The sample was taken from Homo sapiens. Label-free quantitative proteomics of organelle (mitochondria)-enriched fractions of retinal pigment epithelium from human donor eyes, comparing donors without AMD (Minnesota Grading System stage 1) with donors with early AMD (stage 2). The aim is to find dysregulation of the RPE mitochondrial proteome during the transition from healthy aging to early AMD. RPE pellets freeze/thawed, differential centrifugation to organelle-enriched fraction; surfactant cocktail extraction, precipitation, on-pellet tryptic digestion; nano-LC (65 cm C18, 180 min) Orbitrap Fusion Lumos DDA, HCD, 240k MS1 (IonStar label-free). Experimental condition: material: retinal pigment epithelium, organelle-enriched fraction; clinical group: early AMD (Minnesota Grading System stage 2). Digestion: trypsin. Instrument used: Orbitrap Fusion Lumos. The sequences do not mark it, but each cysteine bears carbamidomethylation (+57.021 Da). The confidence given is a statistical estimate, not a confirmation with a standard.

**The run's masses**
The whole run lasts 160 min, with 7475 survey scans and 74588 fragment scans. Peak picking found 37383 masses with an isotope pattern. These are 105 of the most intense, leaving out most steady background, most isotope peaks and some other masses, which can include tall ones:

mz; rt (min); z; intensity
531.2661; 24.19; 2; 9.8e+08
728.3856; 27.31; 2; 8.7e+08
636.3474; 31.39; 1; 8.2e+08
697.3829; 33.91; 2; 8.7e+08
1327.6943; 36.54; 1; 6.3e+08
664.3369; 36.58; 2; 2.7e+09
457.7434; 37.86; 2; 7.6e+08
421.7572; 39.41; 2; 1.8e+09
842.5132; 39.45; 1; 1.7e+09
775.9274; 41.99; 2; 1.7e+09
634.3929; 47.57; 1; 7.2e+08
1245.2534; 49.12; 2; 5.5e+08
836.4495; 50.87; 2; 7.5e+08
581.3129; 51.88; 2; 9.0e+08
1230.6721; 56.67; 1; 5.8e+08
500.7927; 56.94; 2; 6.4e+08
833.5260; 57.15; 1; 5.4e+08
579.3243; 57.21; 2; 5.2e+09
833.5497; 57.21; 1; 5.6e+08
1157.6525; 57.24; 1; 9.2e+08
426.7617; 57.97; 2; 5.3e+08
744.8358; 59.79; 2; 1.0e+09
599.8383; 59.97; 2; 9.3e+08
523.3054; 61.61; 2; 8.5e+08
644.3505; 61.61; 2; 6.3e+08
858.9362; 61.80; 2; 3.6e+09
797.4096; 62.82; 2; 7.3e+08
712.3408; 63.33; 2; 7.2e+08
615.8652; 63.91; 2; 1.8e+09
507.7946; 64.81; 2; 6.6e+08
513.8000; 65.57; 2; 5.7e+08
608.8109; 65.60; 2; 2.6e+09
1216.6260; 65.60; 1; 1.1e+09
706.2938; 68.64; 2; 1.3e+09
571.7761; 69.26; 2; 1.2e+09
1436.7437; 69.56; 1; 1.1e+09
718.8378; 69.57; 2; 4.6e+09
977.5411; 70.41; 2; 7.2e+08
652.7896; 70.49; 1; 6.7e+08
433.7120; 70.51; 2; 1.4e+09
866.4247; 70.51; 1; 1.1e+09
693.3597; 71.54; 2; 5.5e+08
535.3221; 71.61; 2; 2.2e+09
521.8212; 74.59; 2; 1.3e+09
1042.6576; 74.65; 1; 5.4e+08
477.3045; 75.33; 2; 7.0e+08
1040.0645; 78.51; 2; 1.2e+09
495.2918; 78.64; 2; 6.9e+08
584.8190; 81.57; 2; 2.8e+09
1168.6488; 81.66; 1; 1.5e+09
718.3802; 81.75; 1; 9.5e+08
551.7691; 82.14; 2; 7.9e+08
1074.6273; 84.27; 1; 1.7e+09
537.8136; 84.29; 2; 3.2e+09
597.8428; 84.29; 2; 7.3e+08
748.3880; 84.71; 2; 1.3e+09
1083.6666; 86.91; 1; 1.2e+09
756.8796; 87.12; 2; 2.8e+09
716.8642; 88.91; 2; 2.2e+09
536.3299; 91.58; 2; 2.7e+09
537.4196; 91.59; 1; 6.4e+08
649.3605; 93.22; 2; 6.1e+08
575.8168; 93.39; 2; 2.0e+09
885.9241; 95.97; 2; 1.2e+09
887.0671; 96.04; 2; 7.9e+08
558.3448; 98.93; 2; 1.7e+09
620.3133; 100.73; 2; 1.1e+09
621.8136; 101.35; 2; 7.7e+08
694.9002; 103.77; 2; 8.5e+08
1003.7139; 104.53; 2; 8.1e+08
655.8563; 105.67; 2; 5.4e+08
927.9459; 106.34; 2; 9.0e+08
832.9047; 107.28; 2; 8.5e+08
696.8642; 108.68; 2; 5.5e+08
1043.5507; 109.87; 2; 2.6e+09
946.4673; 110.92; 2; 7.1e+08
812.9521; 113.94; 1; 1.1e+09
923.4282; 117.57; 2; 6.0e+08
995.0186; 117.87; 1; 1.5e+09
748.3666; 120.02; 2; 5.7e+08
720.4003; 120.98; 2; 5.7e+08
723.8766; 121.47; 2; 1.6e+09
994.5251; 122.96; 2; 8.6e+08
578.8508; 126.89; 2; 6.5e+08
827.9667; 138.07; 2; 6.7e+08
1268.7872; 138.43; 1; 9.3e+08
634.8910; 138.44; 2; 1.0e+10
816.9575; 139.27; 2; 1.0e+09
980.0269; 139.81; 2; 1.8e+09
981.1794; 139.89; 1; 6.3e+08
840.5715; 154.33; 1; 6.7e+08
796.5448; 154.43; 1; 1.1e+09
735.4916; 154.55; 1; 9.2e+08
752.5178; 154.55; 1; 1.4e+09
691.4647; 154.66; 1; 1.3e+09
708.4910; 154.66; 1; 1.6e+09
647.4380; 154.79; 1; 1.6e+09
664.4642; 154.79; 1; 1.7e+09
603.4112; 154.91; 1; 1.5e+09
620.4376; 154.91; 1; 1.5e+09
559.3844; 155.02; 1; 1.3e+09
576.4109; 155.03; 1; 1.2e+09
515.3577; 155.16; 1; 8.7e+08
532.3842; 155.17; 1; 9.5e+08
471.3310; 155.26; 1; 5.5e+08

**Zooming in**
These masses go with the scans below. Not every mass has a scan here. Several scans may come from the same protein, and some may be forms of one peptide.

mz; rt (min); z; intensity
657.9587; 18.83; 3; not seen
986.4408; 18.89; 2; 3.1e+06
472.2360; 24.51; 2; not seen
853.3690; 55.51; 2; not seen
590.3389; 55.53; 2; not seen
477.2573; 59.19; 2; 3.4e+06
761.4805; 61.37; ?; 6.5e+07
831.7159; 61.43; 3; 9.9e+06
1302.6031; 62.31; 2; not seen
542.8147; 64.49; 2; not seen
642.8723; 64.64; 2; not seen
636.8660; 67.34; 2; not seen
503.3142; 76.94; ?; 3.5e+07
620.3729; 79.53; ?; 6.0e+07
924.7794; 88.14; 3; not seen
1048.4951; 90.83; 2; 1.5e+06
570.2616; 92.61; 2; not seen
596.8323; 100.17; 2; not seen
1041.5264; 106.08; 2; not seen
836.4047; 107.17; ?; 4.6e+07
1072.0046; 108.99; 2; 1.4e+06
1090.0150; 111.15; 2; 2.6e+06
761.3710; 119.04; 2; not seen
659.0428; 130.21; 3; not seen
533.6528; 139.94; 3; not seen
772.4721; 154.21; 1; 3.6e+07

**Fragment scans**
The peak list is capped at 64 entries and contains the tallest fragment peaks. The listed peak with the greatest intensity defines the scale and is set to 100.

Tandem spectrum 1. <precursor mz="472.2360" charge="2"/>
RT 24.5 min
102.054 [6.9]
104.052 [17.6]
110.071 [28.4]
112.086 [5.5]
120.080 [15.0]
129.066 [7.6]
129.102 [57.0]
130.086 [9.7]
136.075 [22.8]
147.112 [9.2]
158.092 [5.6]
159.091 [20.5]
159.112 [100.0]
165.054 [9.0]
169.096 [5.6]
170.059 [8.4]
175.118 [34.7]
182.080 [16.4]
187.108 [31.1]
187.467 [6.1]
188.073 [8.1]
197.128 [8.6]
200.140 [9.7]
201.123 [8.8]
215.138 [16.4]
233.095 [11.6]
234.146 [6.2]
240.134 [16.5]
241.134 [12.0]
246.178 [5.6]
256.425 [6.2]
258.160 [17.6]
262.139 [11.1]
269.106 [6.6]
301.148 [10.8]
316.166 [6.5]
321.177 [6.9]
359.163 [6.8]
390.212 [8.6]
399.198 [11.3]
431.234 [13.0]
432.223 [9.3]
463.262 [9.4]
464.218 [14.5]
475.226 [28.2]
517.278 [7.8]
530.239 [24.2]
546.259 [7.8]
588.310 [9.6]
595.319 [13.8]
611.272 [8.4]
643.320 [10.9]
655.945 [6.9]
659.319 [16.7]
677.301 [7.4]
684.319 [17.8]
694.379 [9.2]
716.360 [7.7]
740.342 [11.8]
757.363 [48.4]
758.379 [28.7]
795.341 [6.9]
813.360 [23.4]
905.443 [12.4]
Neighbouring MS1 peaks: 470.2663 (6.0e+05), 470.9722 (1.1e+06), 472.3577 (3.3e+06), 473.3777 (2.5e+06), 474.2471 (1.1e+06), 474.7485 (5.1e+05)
Assignments: 104.052 (imm(M)); 110.071 (imm(H)); 129.102 (y1-H2O); 130.086 (y1-NH3); 147.112 (y1); 159.112 (a2); 169.096 (b2-H2O); 187.108 (b2); 262.139 (y2); 301.148 (b3); 399.198 (y3); 530.239 (y4); 643.320 (y5); 740.342 (y6-NH3); 757.363 (y6)
Assignment: SVNIMHDK, confident, 99%

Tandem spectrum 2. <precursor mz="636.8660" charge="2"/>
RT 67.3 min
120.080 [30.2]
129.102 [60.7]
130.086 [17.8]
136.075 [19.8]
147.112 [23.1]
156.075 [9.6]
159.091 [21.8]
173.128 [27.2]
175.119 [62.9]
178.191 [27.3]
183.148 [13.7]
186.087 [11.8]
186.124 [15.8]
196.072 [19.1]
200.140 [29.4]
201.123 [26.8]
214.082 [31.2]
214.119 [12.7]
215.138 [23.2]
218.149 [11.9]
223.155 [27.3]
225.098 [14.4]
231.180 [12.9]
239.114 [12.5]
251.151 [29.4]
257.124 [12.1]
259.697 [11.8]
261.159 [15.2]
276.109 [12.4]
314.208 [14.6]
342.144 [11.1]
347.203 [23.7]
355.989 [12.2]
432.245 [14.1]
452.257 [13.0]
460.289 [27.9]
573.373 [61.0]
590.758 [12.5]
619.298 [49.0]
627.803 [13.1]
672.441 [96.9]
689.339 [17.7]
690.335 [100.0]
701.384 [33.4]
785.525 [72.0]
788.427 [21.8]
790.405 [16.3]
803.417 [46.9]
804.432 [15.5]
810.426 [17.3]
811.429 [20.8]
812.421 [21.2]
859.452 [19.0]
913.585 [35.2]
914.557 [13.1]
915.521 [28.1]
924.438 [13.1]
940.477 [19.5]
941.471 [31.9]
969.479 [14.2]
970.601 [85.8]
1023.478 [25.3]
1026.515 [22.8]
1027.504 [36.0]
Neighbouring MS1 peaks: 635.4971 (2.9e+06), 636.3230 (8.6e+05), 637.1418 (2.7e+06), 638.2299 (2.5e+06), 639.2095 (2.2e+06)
Assignments: 175.119 (y1); 214.082 (b3-H2O); 257.124 (internal AGQ); 342.144 (b5-H2O); 347.203 (y3); 460.289 (y4); 573.373 (y5); 672.441 (y6); 785.525 (y7); 913.585 (y8); 970.601 (y9)
Assignment: GSSAGQLVLITAR, confident, 99%
Probably mixed in: SSHTWVALSHIAGLCNR/3 at m/z 636.99, with 619.298 (y5); 690.335 (y6); 803.417 (y7); 940.477 (y8); 969.479 (b9); 1027.504 (y9)

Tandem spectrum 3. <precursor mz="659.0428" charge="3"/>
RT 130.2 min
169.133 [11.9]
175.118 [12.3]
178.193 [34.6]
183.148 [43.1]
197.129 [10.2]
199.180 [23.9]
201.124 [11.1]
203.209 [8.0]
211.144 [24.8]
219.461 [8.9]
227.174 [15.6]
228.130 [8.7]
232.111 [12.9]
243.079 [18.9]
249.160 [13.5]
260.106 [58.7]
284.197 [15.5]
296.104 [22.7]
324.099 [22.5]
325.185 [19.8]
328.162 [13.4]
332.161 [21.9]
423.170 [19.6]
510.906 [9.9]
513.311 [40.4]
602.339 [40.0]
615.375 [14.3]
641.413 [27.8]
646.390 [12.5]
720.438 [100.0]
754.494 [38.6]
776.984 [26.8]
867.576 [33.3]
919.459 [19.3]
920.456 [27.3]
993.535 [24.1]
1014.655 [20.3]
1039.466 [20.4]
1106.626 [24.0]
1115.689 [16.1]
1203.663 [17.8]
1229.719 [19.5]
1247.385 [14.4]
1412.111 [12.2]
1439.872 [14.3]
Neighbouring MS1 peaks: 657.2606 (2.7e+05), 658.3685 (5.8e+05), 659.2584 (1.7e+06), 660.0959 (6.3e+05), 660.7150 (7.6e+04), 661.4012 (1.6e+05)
Assignments: 175.118 (y1); 183.148 (internal LP-CO); 199.180 (internal LL-CO); 211.144 (internal LP); 227.174 (internal LL); 232.111 (a2); 260.106 (b2); 296.104 (internal CY-CO); 324.099 (internal CY); 325.185 (internal PLN); 423.170 (b3); 513.311 (y4); 615.375 (y10²⁺); 641.413 (y5); 720.438 (y12²⁺); 754.494 (y6); 776.984 (y13²⁺); 867.576 (y7); 1014.655 (y8); 1115.689 (y9); 1229.719 (y10); 1439.872 (y12)
Assignment: VCYLPLNTFLLKPIQR, confident, 99%

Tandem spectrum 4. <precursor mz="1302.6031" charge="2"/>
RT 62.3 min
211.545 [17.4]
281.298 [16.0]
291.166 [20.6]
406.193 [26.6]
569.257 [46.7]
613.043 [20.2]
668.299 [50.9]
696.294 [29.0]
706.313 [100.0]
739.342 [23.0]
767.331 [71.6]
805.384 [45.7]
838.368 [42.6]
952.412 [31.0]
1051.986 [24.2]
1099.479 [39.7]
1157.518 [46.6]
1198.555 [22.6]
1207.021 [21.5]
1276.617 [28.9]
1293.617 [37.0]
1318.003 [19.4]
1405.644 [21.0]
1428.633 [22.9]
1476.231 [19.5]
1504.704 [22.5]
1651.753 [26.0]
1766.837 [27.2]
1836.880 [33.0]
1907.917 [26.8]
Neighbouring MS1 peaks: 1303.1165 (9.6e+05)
Assignments: no assignments
Assignment: unknown

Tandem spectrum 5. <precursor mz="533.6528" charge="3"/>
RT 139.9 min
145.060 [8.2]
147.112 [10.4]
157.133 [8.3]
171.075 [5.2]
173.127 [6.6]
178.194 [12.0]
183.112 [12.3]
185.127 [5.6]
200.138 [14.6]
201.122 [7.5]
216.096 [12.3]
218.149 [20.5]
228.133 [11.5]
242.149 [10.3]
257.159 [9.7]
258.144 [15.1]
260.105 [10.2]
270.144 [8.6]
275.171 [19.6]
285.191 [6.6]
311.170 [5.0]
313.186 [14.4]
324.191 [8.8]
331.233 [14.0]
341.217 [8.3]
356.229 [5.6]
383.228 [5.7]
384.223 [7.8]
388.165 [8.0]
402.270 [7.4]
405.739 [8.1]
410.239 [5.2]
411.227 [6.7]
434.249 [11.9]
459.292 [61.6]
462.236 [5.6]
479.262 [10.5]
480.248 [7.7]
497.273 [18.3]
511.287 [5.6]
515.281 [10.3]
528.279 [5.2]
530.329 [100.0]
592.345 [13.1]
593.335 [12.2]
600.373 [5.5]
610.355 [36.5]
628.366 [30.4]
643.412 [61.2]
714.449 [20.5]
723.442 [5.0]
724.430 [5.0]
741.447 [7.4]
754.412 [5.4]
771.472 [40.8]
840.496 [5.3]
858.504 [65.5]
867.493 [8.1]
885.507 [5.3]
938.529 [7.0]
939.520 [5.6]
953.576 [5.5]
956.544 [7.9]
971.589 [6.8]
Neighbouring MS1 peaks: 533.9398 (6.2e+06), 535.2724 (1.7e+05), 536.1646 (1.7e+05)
Assignments: 145.060 (internal SG); 147.112 (y1); 157.133 (internal AL-CO); 185.127 (internal AL); 200.138 (a2); 201.122 (y2-NH3); 216.096 (internal SGA); 218.149 (y2); 228.133 (b2); 242.149 (internal GAL); 258.144 (internal LSG); 313.186 (internal GALA); 324.191 (b3-NH3); 331.233 (y3); 341.217 (b3); 402.270 (y4); 410.239 (b4-H2O); 411.227 (b4-NH3); 459.292 (y5); 497.273 (b5-H2O); 515.281 (b5); 530.329 (y6); 600.373 (a6); 610.355 (b6-H2O); 628.366 (b6); 643.412 (y7); 714.449 (y8); 723.442 (b7-H2O); 724.430 (b7-NH3); 741.447 (b7); 771.472 (y9); 840.496 (y10-H2O); 858.504 (y10); 867.493 (b9-H2O); 885.507 (b9); 938.529 (b10-H2O); 939.520 (b10-NH3); 953.576 (y11-H2O); 956.544 (b10); 971.589 (y11)
Assignment: QVLSSLLSGALAGALAK, confident, 99%

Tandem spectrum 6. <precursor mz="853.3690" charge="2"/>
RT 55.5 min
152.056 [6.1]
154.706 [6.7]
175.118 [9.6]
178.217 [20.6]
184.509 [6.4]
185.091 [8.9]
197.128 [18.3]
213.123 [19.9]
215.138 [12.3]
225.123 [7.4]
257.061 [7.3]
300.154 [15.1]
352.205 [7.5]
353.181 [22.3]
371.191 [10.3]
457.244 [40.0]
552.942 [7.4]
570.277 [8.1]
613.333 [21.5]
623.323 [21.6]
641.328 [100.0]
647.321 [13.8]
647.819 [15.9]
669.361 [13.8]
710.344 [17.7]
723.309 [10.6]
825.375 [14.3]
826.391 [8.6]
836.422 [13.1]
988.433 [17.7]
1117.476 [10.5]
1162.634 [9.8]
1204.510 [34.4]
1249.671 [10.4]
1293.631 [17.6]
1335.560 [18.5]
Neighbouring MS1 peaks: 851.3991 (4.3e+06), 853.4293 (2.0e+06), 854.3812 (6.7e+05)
Assignments: 175.118 (y1); 215.138 (a2); 225.123 (b2-H2O); 353.181 (b3-H2O); 371.191 (b3); 710.344 (y6); 825.375 (y7); 988.433 (y8); 1117.476 (y9); 1204.510 (y10)
Assignment: EIQMSEYDAATYER, confident, 99%

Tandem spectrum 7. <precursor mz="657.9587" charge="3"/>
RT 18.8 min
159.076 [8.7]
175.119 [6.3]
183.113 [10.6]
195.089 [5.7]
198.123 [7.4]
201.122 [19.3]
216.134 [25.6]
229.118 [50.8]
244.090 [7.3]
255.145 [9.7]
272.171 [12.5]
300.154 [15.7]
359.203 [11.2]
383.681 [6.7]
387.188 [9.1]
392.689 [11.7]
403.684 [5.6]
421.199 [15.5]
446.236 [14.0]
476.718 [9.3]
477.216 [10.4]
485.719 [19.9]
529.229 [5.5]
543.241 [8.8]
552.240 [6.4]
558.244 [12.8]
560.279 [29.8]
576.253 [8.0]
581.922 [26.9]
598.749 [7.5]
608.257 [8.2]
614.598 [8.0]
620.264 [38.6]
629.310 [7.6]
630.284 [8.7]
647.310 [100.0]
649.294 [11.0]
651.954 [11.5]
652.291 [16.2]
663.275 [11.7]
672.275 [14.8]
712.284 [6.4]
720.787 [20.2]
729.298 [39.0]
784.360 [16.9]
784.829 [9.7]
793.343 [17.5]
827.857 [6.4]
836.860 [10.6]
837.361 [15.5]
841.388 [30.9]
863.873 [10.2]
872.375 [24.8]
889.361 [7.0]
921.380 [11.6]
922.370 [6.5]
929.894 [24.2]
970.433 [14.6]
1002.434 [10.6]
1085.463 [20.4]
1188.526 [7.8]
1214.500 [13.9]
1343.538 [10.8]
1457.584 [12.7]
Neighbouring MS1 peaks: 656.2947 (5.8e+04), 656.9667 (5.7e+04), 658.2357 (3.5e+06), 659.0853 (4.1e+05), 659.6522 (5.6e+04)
Assignments: 159.076 (internal AS); 175.119 (y1); 195.089 (internal GH); 198.123 (internal SK-H2O); 201.122 (a2); 216.134 (internal SK); 229.118 (b2); 244.090 (internal NE); 255.145 (y2-NH3); 272.171 (y2); 300.154 (b3); 359.203 (y3); 383.681 (y7-H2O²⁺); 387.188 (b4); 392.689 (y7²⁺); 421.199 (y8²⁺); 446.236 (y4); 476.718 (y9-H2O²⁺); 477.216 (y9-H2O²⁺ 13C); 485.719 (y9²⁺); 558.244 (y15³⁺); 560.279 (y5); 581.922 (y16³⁺); 598.749 (y11-H2O²⁺); 620.264 (y17³⁺); 630.284 (y6-NH3); 647.310 (y6); 651.954 (p-H2O³⁺); 652.291 (p-NH3³⁺); 663.275 (b12²⁺); 672.275 (y12²⁺); 720.787 (y13-NH3²⁺); 729.298 (y13²⁺); 784.360 (y7); 784.829 (y14-NH3²⁺); 793.343 (y14²⁺); 827.857 (y15-H2O²⁺); 836.860 (y15²⁺); 837.361 (y15²⁺ 13C); 841.388 (y8); 863.873 (y16-NH3²⁺); 872.375 (y16²⁺); 921.380 (y17-NH3²⁺); 929.894 (y17²⁺); 970.433 (y9); 1002.434 (b9); 1085.463 (y10); 1214.500 (y11); 1343.538 (y12); 1457.584 (y13)
Assignment: IDASKNEEDEGHSNSSPR, confident, 99%

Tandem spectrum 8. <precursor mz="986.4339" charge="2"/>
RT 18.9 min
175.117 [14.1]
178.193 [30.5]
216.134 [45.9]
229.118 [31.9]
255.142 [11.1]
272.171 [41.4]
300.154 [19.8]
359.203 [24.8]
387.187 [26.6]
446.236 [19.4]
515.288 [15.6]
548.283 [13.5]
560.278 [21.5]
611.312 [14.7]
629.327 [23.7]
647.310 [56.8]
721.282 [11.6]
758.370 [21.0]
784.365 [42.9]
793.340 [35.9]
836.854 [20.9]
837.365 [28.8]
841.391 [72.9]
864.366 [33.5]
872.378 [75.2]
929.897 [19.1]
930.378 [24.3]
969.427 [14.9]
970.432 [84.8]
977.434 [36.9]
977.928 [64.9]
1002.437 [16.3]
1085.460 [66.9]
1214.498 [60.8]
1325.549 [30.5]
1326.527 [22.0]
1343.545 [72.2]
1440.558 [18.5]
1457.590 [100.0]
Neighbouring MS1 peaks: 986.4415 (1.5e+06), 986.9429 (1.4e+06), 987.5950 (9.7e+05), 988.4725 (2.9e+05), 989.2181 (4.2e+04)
The same neutral mass as scan 7, in a different charge state and at about the same time. The peaks in common include that scan's y10, y11, y12, y13, y14²⁺, y15²⁺, y16²⁺ and y17²⁺.
Assignments: 175.117 (y1); 216.134 (internal SK); 229.118 (b2); 255.142 (y2-NH3); 272.171 (y2); 300.154 (b3); 359.203 (y3); 387.187 (b4); 446.236 (y4); 560.278 (y5); 611.312 (b6-H2O); 629.327 (b6); 647.310 (y6); 758.370 (b7); 784.365 (y7); 793.340 (y14²⁺); 836.854 (y15²⁺); 841.391 (y8); 872.378 (y16²⁺); 929.897 (y17²⁺); 970.432 (y9); 977.434 (p-H2O²⁺); 977.928 (p-NH3²⁺); 1002.437 (b9); 1085.460 (y10); 1214.498 (y11); 1325.549 (b12); 1326.527 (y12-NH3); 1343.545 (y12); 1440.558 (y13-NH3); 1457.590 (y13)
Assignment: IDASKNEEDEGHSNSSPR, confident, 99%

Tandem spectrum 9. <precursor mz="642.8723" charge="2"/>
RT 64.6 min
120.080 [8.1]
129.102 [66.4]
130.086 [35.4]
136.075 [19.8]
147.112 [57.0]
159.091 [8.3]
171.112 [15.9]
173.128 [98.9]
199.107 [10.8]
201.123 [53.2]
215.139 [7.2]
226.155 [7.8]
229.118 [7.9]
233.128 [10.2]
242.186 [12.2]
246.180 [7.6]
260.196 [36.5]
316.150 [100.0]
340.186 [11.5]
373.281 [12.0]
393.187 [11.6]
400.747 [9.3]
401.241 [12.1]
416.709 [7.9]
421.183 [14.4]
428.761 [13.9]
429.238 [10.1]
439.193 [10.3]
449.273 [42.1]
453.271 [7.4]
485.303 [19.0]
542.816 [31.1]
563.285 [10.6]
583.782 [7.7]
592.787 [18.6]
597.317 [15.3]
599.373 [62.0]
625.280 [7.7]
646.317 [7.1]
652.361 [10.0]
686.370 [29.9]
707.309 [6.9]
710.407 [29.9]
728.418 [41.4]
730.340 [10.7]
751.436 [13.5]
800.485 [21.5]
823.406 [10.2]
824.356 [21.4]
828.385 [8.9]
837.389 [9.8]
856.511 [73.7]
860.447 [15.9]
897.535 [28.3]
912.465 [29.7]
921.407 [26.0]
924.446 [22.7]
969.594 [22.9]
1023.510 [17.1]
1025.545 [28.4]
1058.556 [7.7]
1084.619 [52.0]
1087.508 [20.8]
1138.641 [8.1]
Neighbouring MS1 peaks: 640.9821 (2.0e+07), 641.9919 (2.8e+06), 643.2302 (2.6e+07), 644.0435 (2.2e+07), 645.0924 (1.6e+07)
Assignments: 129.102 (y1-H2O); 130.086 (y1-NH3); 147.112 (y1); 173.128 (a2); 201.123 (b2); 229.118 (internal LD); 242.186 (y2-H2O); 260.196 (y2); 316.150 (b3); 340.186 (internal PEI); 373.281 (y3); 401.241 (a4); 428.761 (y7²⁺); 429.238 (b4); 453.271 (internal PEIL); 485.303 (y8²⁺); 542.816 (y9²⁺); 599.373 (y5); 686.370 (b6); 710.407 (y6-H2O); 728.418 (y6); 856.511 (y7); 912.465 (b8); 969.594 (y8); 1025.545 (b9); 1084.619 (y9); 1138.641 (b10)
Assignment: SLDIKEPEILK, confident, 99%

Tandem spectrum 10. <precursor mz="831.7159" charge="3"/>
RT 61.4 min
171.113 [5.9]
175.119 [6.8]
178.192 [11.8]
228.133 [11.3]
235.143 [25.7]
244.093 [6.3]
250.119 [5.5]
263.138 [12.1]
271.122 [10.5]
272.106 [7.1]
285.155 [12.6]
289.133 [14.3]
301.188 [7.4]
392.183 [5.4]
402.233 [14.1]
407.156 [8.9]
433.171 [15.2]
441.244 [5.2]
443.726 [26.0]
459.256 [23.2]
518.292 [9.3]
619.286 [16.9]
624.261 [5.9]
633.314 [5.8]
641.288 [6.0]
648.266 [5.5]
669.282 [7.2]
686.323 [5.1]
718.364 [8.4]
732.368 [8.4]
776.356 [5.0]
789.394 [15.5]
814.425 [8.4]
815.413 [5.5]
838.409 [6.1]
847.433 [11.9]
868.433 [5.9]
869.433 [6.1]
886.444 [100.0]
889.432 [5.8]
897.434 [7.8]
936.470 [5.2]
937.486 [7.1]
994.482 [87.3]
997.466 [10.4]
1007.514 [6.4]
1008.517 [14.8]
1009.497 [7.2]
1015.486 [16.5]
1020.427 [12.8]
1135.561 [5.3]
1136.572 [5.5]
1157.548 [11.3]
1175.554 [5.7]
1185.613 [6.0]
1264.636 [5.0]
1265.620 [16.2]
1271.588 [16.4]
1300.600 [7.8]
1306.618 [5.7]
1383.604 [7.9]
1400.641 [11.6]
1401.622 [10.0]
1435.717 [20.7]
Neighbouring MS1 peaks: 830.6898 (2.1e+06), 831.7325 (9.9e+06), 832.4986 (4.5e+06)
Assignments: 271.122 (b2-H2O); 272.106 (b2-NH3); 289.133 (b2); 402.233 (y4); 433.171 (internal PGYD); 441.244 (y5-H2O); 443.726 (y9²⁺); 459.256 (y5); 619.286 (y6); 648.266 (internal PGYDSQ); 732.368 (y7); 789.394 (y8); 868.433 (y9-H2O); 869.433 (y9-H2O 13C); 886.444 (y9); 997.466 (y10-H2O); 1015.486 (y10)
Assignment: CKPGYDSQGSLDGLEPGLCGPGTK, probable, 90%

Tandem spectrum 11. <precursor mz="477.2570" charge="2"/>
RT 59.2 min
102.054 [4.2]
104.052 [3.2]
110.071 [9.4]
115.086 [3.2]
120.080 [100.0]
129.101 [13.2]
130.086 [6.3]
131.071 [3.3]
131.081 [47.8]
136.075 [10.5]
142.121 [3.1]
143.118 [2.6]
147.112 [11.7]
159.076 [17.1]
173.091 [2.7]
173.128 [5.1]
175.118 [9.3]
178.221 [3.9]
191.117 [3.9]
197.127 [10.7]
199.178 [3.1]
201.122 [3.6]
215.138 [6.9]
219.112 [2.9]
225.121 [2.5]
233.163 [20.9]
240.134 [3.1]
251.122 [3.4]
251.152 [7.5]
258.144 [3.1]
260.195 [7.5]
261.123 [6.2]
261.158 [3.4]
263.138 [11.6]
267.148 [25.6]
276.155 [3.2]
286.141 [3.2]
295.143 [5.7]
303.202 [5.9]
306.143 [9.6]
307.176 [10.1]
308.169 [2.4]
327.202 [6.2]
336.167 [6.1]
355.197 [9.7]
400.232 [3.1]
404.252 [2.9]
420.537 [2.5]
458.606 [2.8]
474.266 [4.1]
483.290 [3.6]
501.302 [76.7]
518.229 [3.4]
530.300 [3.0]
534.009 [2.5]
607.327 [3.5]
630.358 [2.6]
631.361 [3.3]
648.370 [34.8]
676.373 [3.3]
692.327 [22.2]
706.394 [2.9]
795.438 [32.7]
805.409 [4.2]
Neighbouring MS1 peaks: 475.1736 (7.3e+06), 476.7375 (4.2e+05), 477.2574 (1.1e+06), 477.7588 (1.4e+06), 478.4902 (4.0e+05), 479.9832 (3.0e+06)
Assignments: 120.080 (imm(F)); 129.101 (y1-H2O); 130.086 (y1-NH3); 131.081 (a2); 147.112 (y1); 159.076 (b2); 191.117 (internal AF-CO); 219.112 (internal AF); 240.134 (internal TGV-H2O); 251.152 (y5²⁺); 258.144 (internal TGV); 267.148 (internal FF-CO); 295.143 (internal FF); 303.202 (y3); 306.143 (b3); 355.197 (internal PTGV); 404.252 (y4); 483.290 (y5-H2O); 501.302 (y5); 630.358 (y6-H2O); 648.370 (y6); 795.438 (y7)
Assignment: SAFFPTGVK, confident, 99%

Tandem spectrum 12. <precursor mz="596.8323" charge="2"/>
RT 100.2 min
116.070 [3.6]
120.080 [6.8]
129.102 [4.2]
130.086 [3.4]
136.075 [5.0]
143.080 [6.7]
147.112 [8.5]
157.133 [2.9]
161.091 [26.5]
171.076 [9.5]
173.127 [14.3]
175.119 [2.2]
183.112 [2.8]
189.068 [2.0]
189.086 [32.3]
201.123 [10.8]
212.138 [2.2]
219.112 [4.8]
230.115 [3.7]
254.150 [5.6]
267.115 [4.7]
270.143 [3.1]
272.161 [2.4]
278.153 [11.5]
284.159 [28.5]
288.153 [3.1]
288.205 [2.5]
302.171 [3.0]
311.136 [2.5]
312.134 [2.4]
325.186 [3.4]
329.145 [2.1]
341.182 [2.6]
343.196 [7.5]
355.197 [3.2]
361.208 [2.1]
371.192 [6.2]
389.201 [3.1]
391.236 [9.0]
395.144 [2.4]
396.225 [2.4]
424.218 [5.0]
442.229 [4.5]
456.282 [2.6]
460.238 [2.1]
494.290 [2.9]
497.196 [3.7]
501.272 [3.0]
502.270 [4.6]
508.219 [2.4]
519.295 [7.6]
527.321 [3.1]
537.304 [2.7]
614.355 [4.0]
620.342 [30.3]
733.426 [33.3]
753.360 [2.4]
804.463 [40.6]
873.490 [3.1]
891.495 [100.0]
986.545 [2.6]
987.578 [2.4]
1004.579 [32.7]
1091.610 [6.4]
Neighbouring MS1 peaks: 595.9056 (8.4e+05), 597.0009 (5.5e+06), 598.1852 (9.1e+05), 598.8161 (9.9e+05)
Assignments: 129.102 (y1-H2O); 130.086 (y1-NH3); 147.112 (y1); 161.091 (a2); 171.076 (b2-H2O); 173.127 (internal SL-CO); 183.112 (internal SL-H2O); 189.086 (b2); 201.123 (internal SL); 230.115 (internal TQ); 254.150 (internal LSA-H2O); 270.143 (internal SLS-H2O); 272.161 (internal LSA); 278.153 (y2); 284.159 (b3-H2O); 288.153 (internal SLS); 302.171 (b3); 325.186 (internal LTQ-H2O); 343.196 (internal LTQ); 361.208 (a4); 371.192 (b4-H2O); 389.201 (b4); 391.236 (y3); 442.229 (b5-H2O); 456.282 (internal LTQL); 460.238 (b5); 502.270 (y4-NH3); 519.295 (y4); 537.304 (y10-H2O²⁺); 620.342 (y5); 733.426 (y6); 804.463 (y7); 873.490 (y8-H2O); 891.495 (y8); 1004.579 (y9); 1091.610 (y10)
Assignment: TSLSALTQLMK, confident, 99%

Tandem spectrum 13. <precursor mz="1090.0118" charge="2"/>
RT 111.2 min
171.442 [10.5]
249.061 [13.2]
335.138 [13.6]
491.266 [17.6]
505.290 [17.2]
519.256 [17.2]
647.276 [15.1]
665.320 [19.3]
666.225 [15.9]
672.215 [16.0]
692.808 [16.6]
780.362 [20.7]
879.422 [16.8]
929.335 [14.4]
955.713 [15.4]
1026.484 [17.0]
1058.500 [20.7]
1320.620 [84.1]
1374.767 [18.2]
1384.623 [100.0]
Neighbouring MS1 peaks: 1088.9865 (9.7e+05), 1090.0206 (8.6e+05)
Assignments: 491.266 (y4); 665.320 (y6); 692.808 (y12²⁺); 780.362 (y7); 879.422 (y8); 1026.484 (y9); 1320.620 (y12-CH4SO); 1384.623 (y12)
Assignment: IYFGSNIPNM(+15.99)FVDSSCALK, probable, 90%

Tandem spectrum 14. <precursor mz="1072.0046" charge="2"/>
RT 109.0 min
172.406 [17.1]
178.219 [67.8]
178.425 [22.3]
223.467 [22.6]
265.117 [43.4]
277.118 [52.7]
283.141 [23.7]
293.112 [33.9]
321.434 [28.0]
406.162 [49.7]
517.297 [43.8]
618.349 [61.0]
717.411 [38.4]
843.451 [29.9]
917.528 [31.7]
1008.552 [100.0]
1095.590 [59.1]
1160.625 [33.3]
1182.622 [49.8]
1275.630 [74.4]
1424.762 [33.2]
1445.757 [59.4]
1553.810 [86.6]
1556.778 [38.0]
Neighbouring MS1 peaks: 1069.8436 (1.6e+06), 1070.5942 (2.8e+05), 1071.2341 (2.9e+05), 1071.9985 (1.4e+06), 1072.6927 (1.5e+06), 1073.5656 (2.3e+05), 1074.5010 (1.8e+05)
Assignments: 265.117 (a2); 277.118 (internal FE); 293.112 (b2); 406.162 (internal FEE); 517.297 (y5); 618.349 (y6); 717.411 (y7); 917.528 (y9); 1160.625 (y11); 1275.630 (y12); 1445.757 (y14); 1556.778 (y15-H2O)
Assignment: EYFEEGLDDQSIVTGLEAK, probable, 90%

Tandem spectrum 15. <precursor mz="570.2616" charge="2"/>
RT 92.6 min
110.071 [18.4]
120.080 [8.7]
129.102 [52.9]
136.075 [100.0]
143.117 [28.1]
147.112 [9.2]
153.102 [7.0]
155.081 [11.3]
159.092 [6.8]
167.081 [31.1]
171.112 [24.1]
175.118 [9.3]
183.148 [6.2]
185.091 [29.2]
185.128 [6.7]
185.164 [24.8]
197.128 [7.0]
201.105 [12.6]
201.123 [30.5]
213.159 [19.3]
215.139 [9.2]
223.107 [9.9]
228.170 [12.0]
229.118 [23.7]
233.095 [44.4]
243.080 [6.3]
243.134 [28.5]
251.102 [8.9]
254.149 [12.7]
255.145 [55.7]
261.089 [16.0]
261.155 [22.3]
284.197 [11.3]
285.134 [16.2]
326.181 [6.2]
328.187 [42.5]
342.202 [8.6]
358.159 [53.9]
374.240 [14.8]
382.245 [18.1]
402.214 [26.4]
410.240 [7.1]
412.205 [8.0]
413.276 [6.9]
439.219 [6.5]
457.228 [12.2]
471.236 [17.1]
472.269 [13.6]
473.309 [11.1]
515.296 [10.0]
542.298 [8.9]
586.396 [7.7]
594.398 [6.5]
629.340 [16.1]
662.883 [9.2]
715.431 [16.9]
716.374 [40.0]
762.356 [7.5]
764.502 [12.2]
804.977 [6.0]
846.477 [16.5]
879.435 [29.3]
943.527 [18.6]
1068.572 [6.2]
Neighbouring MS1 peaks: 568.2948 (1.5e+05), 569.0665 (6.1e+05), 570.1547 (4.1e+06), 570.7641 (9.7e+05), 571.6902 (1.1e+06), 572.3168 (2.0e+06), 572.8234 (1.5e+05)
Assignments: 110.071 (imm(H)); 120.080 (imm(F)); 136.075 (imm(Y)); 233.095 (a2); 243.080 (b2-H2O); 255.145 (y2); 261.089 (b2); 402.214 (y3); 515.296 (y4); 629.340 (y5); 716.374 (y6); 879.435 (y7)
Assignment: EMYSNIFHV, confident, 99%

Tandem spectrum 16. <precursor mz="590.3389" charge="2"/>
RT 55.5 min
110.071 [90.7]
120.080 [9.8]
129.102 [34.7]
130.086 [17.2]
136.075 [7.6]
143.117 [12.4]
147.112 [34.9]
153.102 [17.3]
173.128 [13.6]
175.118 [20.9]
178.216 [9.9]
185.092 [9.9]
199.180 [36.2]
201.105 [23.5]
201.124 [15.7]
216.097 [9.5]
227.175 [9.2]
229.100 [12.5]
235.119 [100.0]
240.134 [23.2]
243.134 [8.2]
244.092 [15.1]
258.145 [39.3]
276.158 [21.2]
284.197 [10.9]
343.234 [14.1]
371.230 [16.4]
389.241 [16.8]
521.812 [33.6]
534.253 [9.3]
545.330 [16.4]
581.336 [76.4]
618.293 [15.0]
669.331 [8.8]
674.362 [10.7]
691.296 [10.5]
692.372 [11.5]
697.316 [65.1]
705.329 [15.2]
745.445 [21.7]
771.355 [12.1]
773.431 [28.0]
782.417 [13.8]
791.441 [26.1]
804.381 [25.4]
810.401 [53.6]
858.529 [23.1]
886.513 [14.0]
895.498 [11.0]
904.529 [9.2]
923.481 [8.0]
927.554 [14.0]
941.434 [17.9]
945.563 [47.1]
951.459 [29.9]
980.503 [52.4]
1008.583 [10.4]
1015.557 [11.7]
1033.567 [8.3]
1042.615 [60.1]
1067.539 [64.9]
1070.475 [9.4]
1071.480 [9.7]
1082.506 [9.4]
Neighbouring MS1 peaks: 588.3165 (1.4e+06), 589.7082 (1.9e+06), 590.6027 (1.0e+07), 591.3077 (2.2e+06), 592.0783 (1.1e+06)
Assignments: 110.071 (imm(H)); 129.102 (y1-H2O); 130.086 (y1-NH3); 147.112 (y1); 185.092 (internal PS); 235.119 (b2); 243.134 (internal LE); 258.145 (y2-H2O); 276.158 (y2); 371.230 (y3-H2O); 389.241 (y3); 521.812 (y10²⁺); 545.330 (y5); 581.336 (p-H2O²⁺); 674.362 (b7-H2O); 692.372 (b7); 745.445 (y7); 773.431 (b8-H2O); 791.441 (b8); 858.529 (y8); 886.513 (b9-H2O); 904.529 (b9); 927.554 (y9-H2O); 945.563 (y9); 1015.557 (b10-H2O); 1033.567 (b10); 1042.615 (y10)
Assignment: HPSLSIGVLEK, confident, 99%
Probably mixed in: ISGLIYEETR/2 at m/z 590.81, with 175.118 (y1); 201.124 (b2); 534.253 (y4); 697.316 (y5); 810.401 (y6); 923.481 (y7); 980.503 (y8); 1067.539 (y9)

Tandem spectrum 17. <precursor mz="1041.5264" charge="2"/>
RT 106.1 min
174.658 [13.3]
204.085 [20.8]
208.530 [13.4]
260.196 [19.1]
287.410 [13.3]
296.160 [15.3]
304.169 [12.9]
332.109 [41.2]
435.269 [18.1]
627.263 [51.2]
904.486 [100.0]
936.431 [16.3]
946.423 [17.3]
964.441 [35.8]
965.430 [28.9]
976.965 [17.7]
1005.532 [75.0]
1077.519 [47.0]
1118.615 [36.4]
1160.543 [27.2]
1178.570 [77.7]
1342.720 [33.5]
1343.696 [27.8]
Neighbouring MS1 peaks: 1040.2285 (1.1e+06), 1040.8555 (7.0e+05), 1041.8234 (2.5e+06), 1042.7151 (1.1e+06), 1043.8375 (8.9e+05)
Assignments: 260.196 (y2); 296.160 (b3); 332.109 (internal SED); 627.263 (b6); 904.486 (y8); 946.423 (b9-H2O); 964.441 (b9); 1005.532 (y9); 1077.519 (b10); 1118.615 (y10); 1160.543 (b11-H2O); 1178.570 (b11); 1342.720 (y12)
Assignment: (-17.03)-QLASEDISHITPTQGFNIK, probable, 90%

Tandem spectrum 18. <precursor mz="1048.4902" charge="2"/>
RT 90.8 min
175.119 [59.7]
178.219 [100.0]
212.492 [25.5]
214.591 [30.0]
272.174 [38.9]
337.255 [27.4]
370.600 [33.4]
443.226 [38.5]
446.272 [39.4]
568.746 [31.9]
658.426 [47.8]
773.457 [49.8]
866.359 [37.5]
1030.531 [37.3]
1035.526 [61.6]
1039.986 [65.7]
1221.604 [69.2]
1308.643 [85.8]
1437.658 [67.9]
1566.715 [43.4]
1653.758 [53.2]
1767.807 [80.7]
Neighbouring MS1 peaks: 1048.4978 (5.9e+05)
Assignments: 175.119 (y1); 443.226 (b4); 446.272 (y4); 658.426 (y6); 773.457 (y7); 1035.526 (y9); 1039.986 (p-NH3²⁺); 1221.604 (y11); 1308.643 (y12); 1437.658 (y13); 1566.715 (y14); 1653.758 (y15); 1767.807 (y16)
Assignment: AKENSEESGEFDDLVSALR, confident, 99%

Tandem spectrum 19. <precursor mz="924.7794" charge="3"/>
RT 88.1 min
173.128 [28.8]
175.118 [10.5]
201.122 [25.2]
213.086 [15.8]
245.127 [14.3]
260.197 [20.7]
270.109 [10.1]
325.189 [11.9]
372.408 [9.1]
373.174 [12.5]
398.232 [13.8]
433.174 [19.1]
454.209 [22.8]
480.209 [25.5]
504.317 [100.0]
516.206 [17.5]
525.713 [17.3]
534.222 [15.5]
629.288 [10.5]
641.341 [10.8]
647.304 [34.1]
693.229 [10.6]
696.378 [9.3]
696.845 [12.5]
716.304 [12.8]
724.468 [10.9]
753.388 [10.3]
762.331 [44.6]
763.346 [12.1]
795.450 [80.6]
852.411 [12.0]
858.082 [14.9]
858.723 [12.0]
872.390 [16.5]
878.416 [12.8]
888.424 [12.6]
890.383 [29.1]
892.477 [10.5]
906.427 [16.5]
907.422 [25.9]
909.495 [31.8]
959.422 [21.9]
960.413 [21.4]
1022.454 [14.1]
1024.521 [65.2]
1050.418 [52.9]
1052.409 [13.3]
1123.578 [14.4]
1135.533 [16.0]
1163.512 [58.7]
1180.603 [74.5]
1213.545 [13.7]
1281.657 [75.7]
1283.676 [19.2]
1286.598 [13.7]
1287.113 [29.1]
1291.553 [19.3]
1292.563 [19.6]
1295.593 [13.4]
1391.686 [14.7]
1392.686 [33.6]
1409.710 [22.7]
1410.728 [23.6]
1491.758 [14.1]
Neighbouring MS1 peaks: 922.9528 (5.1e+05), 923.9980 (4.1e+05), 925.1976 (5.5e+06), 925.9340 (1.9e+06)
Assignments: 173.128 (a2); 201.122 (b2); 213.086 (internal PN(+0.98)); 245.127 (internal PF); 260.197 (y2); 270.109 (internal PN(+0.98)G); 373.174 (internal TGVD); 398.232 (y7²⁺); 433.174 (internal PN(+0.98)GY); 504.317 (y4); 534.222 (internal PN(+0.98)GYT); 641.341 (y12²⁺); 647.304 (internal PN(+0.98)GYTL); 696.845 (y13-NH3²⁺); 753.388 (y14-NH3²⁺); 795.450 (y7); 892.477 (y8-NH3); 909.495 (y8); 1024.521 (y9); 1123.578 (y10); 1180.603 (y11); 1281.657 (y12); 1286.598 (y23²⁺); 1391.686 (y13-H2O); 1392.686 (y13-NH3); 1409.710 (y13)
Assignment: VTPN(+0.98)GYTLDQCIQTGVDNPGHPFIK, probable, 85% or something unlisted, unlikely, 15%

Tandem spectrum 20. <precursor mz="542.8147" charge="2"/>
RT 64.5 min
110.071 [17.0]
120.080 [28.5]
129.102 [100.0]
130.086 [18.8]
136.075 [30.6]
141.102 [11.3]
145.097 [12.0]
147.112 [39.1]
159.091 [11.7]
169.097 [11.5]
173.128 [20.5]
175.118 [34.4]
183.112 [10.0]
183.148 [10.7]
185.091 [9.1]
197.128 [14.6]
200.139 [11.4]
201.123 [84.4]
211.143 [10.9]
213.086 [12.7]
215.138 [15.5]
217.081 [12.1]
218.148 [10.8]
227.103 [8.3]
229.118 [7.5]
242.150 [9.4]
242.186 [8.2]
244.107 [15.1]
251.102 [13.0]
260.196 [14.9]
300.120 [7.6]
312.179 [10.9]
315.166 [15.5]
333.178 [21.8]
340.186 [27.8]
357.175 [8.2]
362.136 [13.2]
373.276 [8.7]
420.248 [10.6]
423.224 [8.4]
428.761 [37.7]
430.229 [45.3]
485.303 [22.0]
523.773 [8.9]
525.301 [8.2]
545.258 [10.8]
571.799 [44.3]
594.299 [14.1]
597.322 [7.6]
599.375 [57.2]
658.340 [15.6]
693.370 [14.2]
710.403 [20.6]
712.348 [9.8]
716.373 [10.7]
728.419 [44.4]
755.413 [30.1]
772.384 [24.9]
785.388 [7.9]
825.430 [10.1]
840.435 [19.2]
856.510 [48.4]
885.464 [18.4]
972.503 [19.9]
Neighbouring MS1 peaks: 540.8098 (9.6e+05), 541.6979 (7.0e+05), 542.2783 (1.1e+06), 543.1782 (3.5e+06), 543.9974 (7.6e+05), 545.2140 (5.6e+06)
Against scan 9, the neutral mass is about 200.12 Da lighter. The peaks in common include scan 9's y1, y2, y3, y5, y6, y7, y7²⁺ and y8²⁺. Moved by the same mass: scan 9's b4 to 229.118 (b2 here), b8 to 712.348 (b6 here), b9 to 825.430 (b7 here).
Assignments: 129.102 (y1-H2O); 130.086 (y1-NH3); 147.112 (y1); 201.123 (a2); 229.118 (b2); 242.186 (y2-H2O); 260.196 (y2); 340.186 (b3-NH3); 373.276 (y3); 420.248 (y7-NH3²⁺); 428.761 (y7²⁺); 485.303 (y8²⁺); 599.375 (y5); 710.403 (y6-H2O); 712.348 (b6); 728.419 (y6); 825.430 (b7); 856.510 (y7)
Assignment: DIKEPEILK, confident, 99%

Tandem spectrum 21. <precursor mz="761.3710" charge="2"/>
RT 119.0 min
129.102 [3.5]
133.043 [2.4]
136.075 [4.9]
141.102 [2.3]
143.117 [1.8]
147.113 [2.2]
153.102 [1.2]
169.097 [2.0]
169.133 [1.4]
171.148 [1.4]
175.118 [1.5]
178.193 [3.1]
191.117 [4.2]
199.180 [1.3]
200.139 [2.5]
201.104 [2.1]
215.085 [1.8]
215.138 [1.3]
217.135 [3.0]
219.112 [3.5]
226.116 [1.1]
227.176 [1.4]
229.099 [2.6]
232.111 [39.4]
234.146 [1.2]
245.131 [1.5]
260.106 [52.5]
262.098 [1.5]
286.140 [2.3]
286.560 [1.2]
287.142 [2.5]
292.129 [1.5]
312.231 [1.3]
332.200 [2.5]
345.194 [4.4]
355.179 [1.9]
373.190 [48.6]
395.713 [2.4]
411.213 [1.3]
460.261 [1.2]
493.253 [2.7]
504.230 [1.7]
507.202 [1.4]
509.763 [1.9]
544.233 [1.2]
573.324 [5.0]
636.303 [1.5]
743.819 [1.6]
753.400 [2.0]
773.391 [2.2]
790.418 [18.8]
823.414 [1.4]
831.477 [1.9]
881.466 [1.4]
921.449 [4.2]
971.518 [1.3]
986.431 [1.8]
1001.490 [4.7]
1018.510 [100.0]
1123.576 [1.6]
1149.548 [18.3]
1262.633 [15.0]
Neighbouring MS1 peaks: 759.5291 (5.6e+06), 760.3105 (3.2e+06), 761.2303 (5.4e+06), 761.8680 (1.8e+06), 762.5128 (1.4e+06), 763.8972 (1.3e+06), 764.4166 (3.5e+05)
Assignments: 133.043 (a1); 175.118 (y1); 201.104 (internal MP-CO); 217.135 (internal LM-CO); 229.099 (internal MP); 232.111 (a2); 245.131 (internal LM); 260.106 (b2); 345.194 (a3); 355.179 (b3-H2O); 373.190 (b3); 395.713 (y7²⁺); 493.253 (y4); 504.230 (b4); 509.763 (y9²⁺); 773.391 (y7-NH3); 790.418 (y7); 1001.490 (y9-NH3); 1018.510 (y9); 1149.548 (y10); 1262.633 (y11)
Assignment: CVLMPMPSLGFNR, confident, 99%

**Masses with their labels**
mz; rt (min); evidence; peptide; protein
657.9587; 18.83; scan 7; IDASKNEEDEGHSNSSPR; HNRNPD
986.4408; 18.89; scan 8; IDASKNEEDEGHSNSSPR; HNRNPD
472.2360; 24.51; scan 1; SVNIMHDK; CYP4F11
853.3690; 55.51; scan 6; EIQMSEYDAATYER; VWA8
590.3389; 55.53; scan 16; HPSLSIGVLEK; L2HGDH
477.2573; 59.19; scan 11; SAFFPTGVK; IMPG1
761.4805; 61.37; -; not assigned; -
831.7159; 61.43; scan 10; CKPGYDSQGSLDGLEPGLCGPGTK; IMPG1
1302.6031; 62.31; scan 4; not assigned; -
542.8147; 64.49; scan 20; DIKEPEILK; TEX2
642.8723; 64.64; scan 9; SLDIKEPEILK; TEX2
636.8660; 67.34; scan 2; GSSAGQLVLITAR; TMEM219
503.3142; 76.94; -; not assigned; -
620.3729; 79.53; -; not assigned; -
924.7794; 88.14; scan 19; VTPN(+0.98)GYTLDQCIQTGVDNPGHPFIK; CKMT2
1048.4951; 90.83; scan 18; AKENSEESGEFDDLVSALR; DAAM1
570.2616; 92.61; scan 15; EMYSNIFHV; SLC25A42
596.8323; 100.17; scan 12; TSLSALTQLMK; STXBP3
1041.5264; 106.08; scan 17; (-17.03)-QLASEDISHITPTQGFNIK; ARL3
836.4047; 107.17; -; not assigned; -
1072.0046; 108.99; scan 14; EYFEEGLDDQSIVTGLEAK; TEX2
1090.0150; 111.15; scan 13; IYFGSNIPNM(+15.99)FVDSSCALK; ERLIN1
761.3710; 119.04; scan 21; CVLMPMPSLGFNR; YIPF4
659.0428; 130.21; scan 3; VCYLPLNTFLLKPIQR; FARP2
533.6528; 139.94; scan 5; QVLSSLLSGALAGALAK; SLC25A42
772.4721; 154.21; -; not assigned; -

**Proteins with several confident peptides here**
- Scans 5 and 15: 2 peptides of Mitochondrial coenzyme A transporter SLC25A42 (SLC25A42, Q86VD7). These scans cover residues 32-48 and 165-173 of its 318 residues.
- Scans 9, 14 and 20: 3 peptides of Testis-expressed protein 2 (TEX2, Q8IWB9). These scans cover residues 54-72 and 538-548 of its 1127 residues.
- Scans 10 and 11: 2 peptides of Interphotoreceptor matrix proteoglycan 1 (IMPG1, Q17R60). These scans cover residues 71-79 and 712-735 of its 797 residues.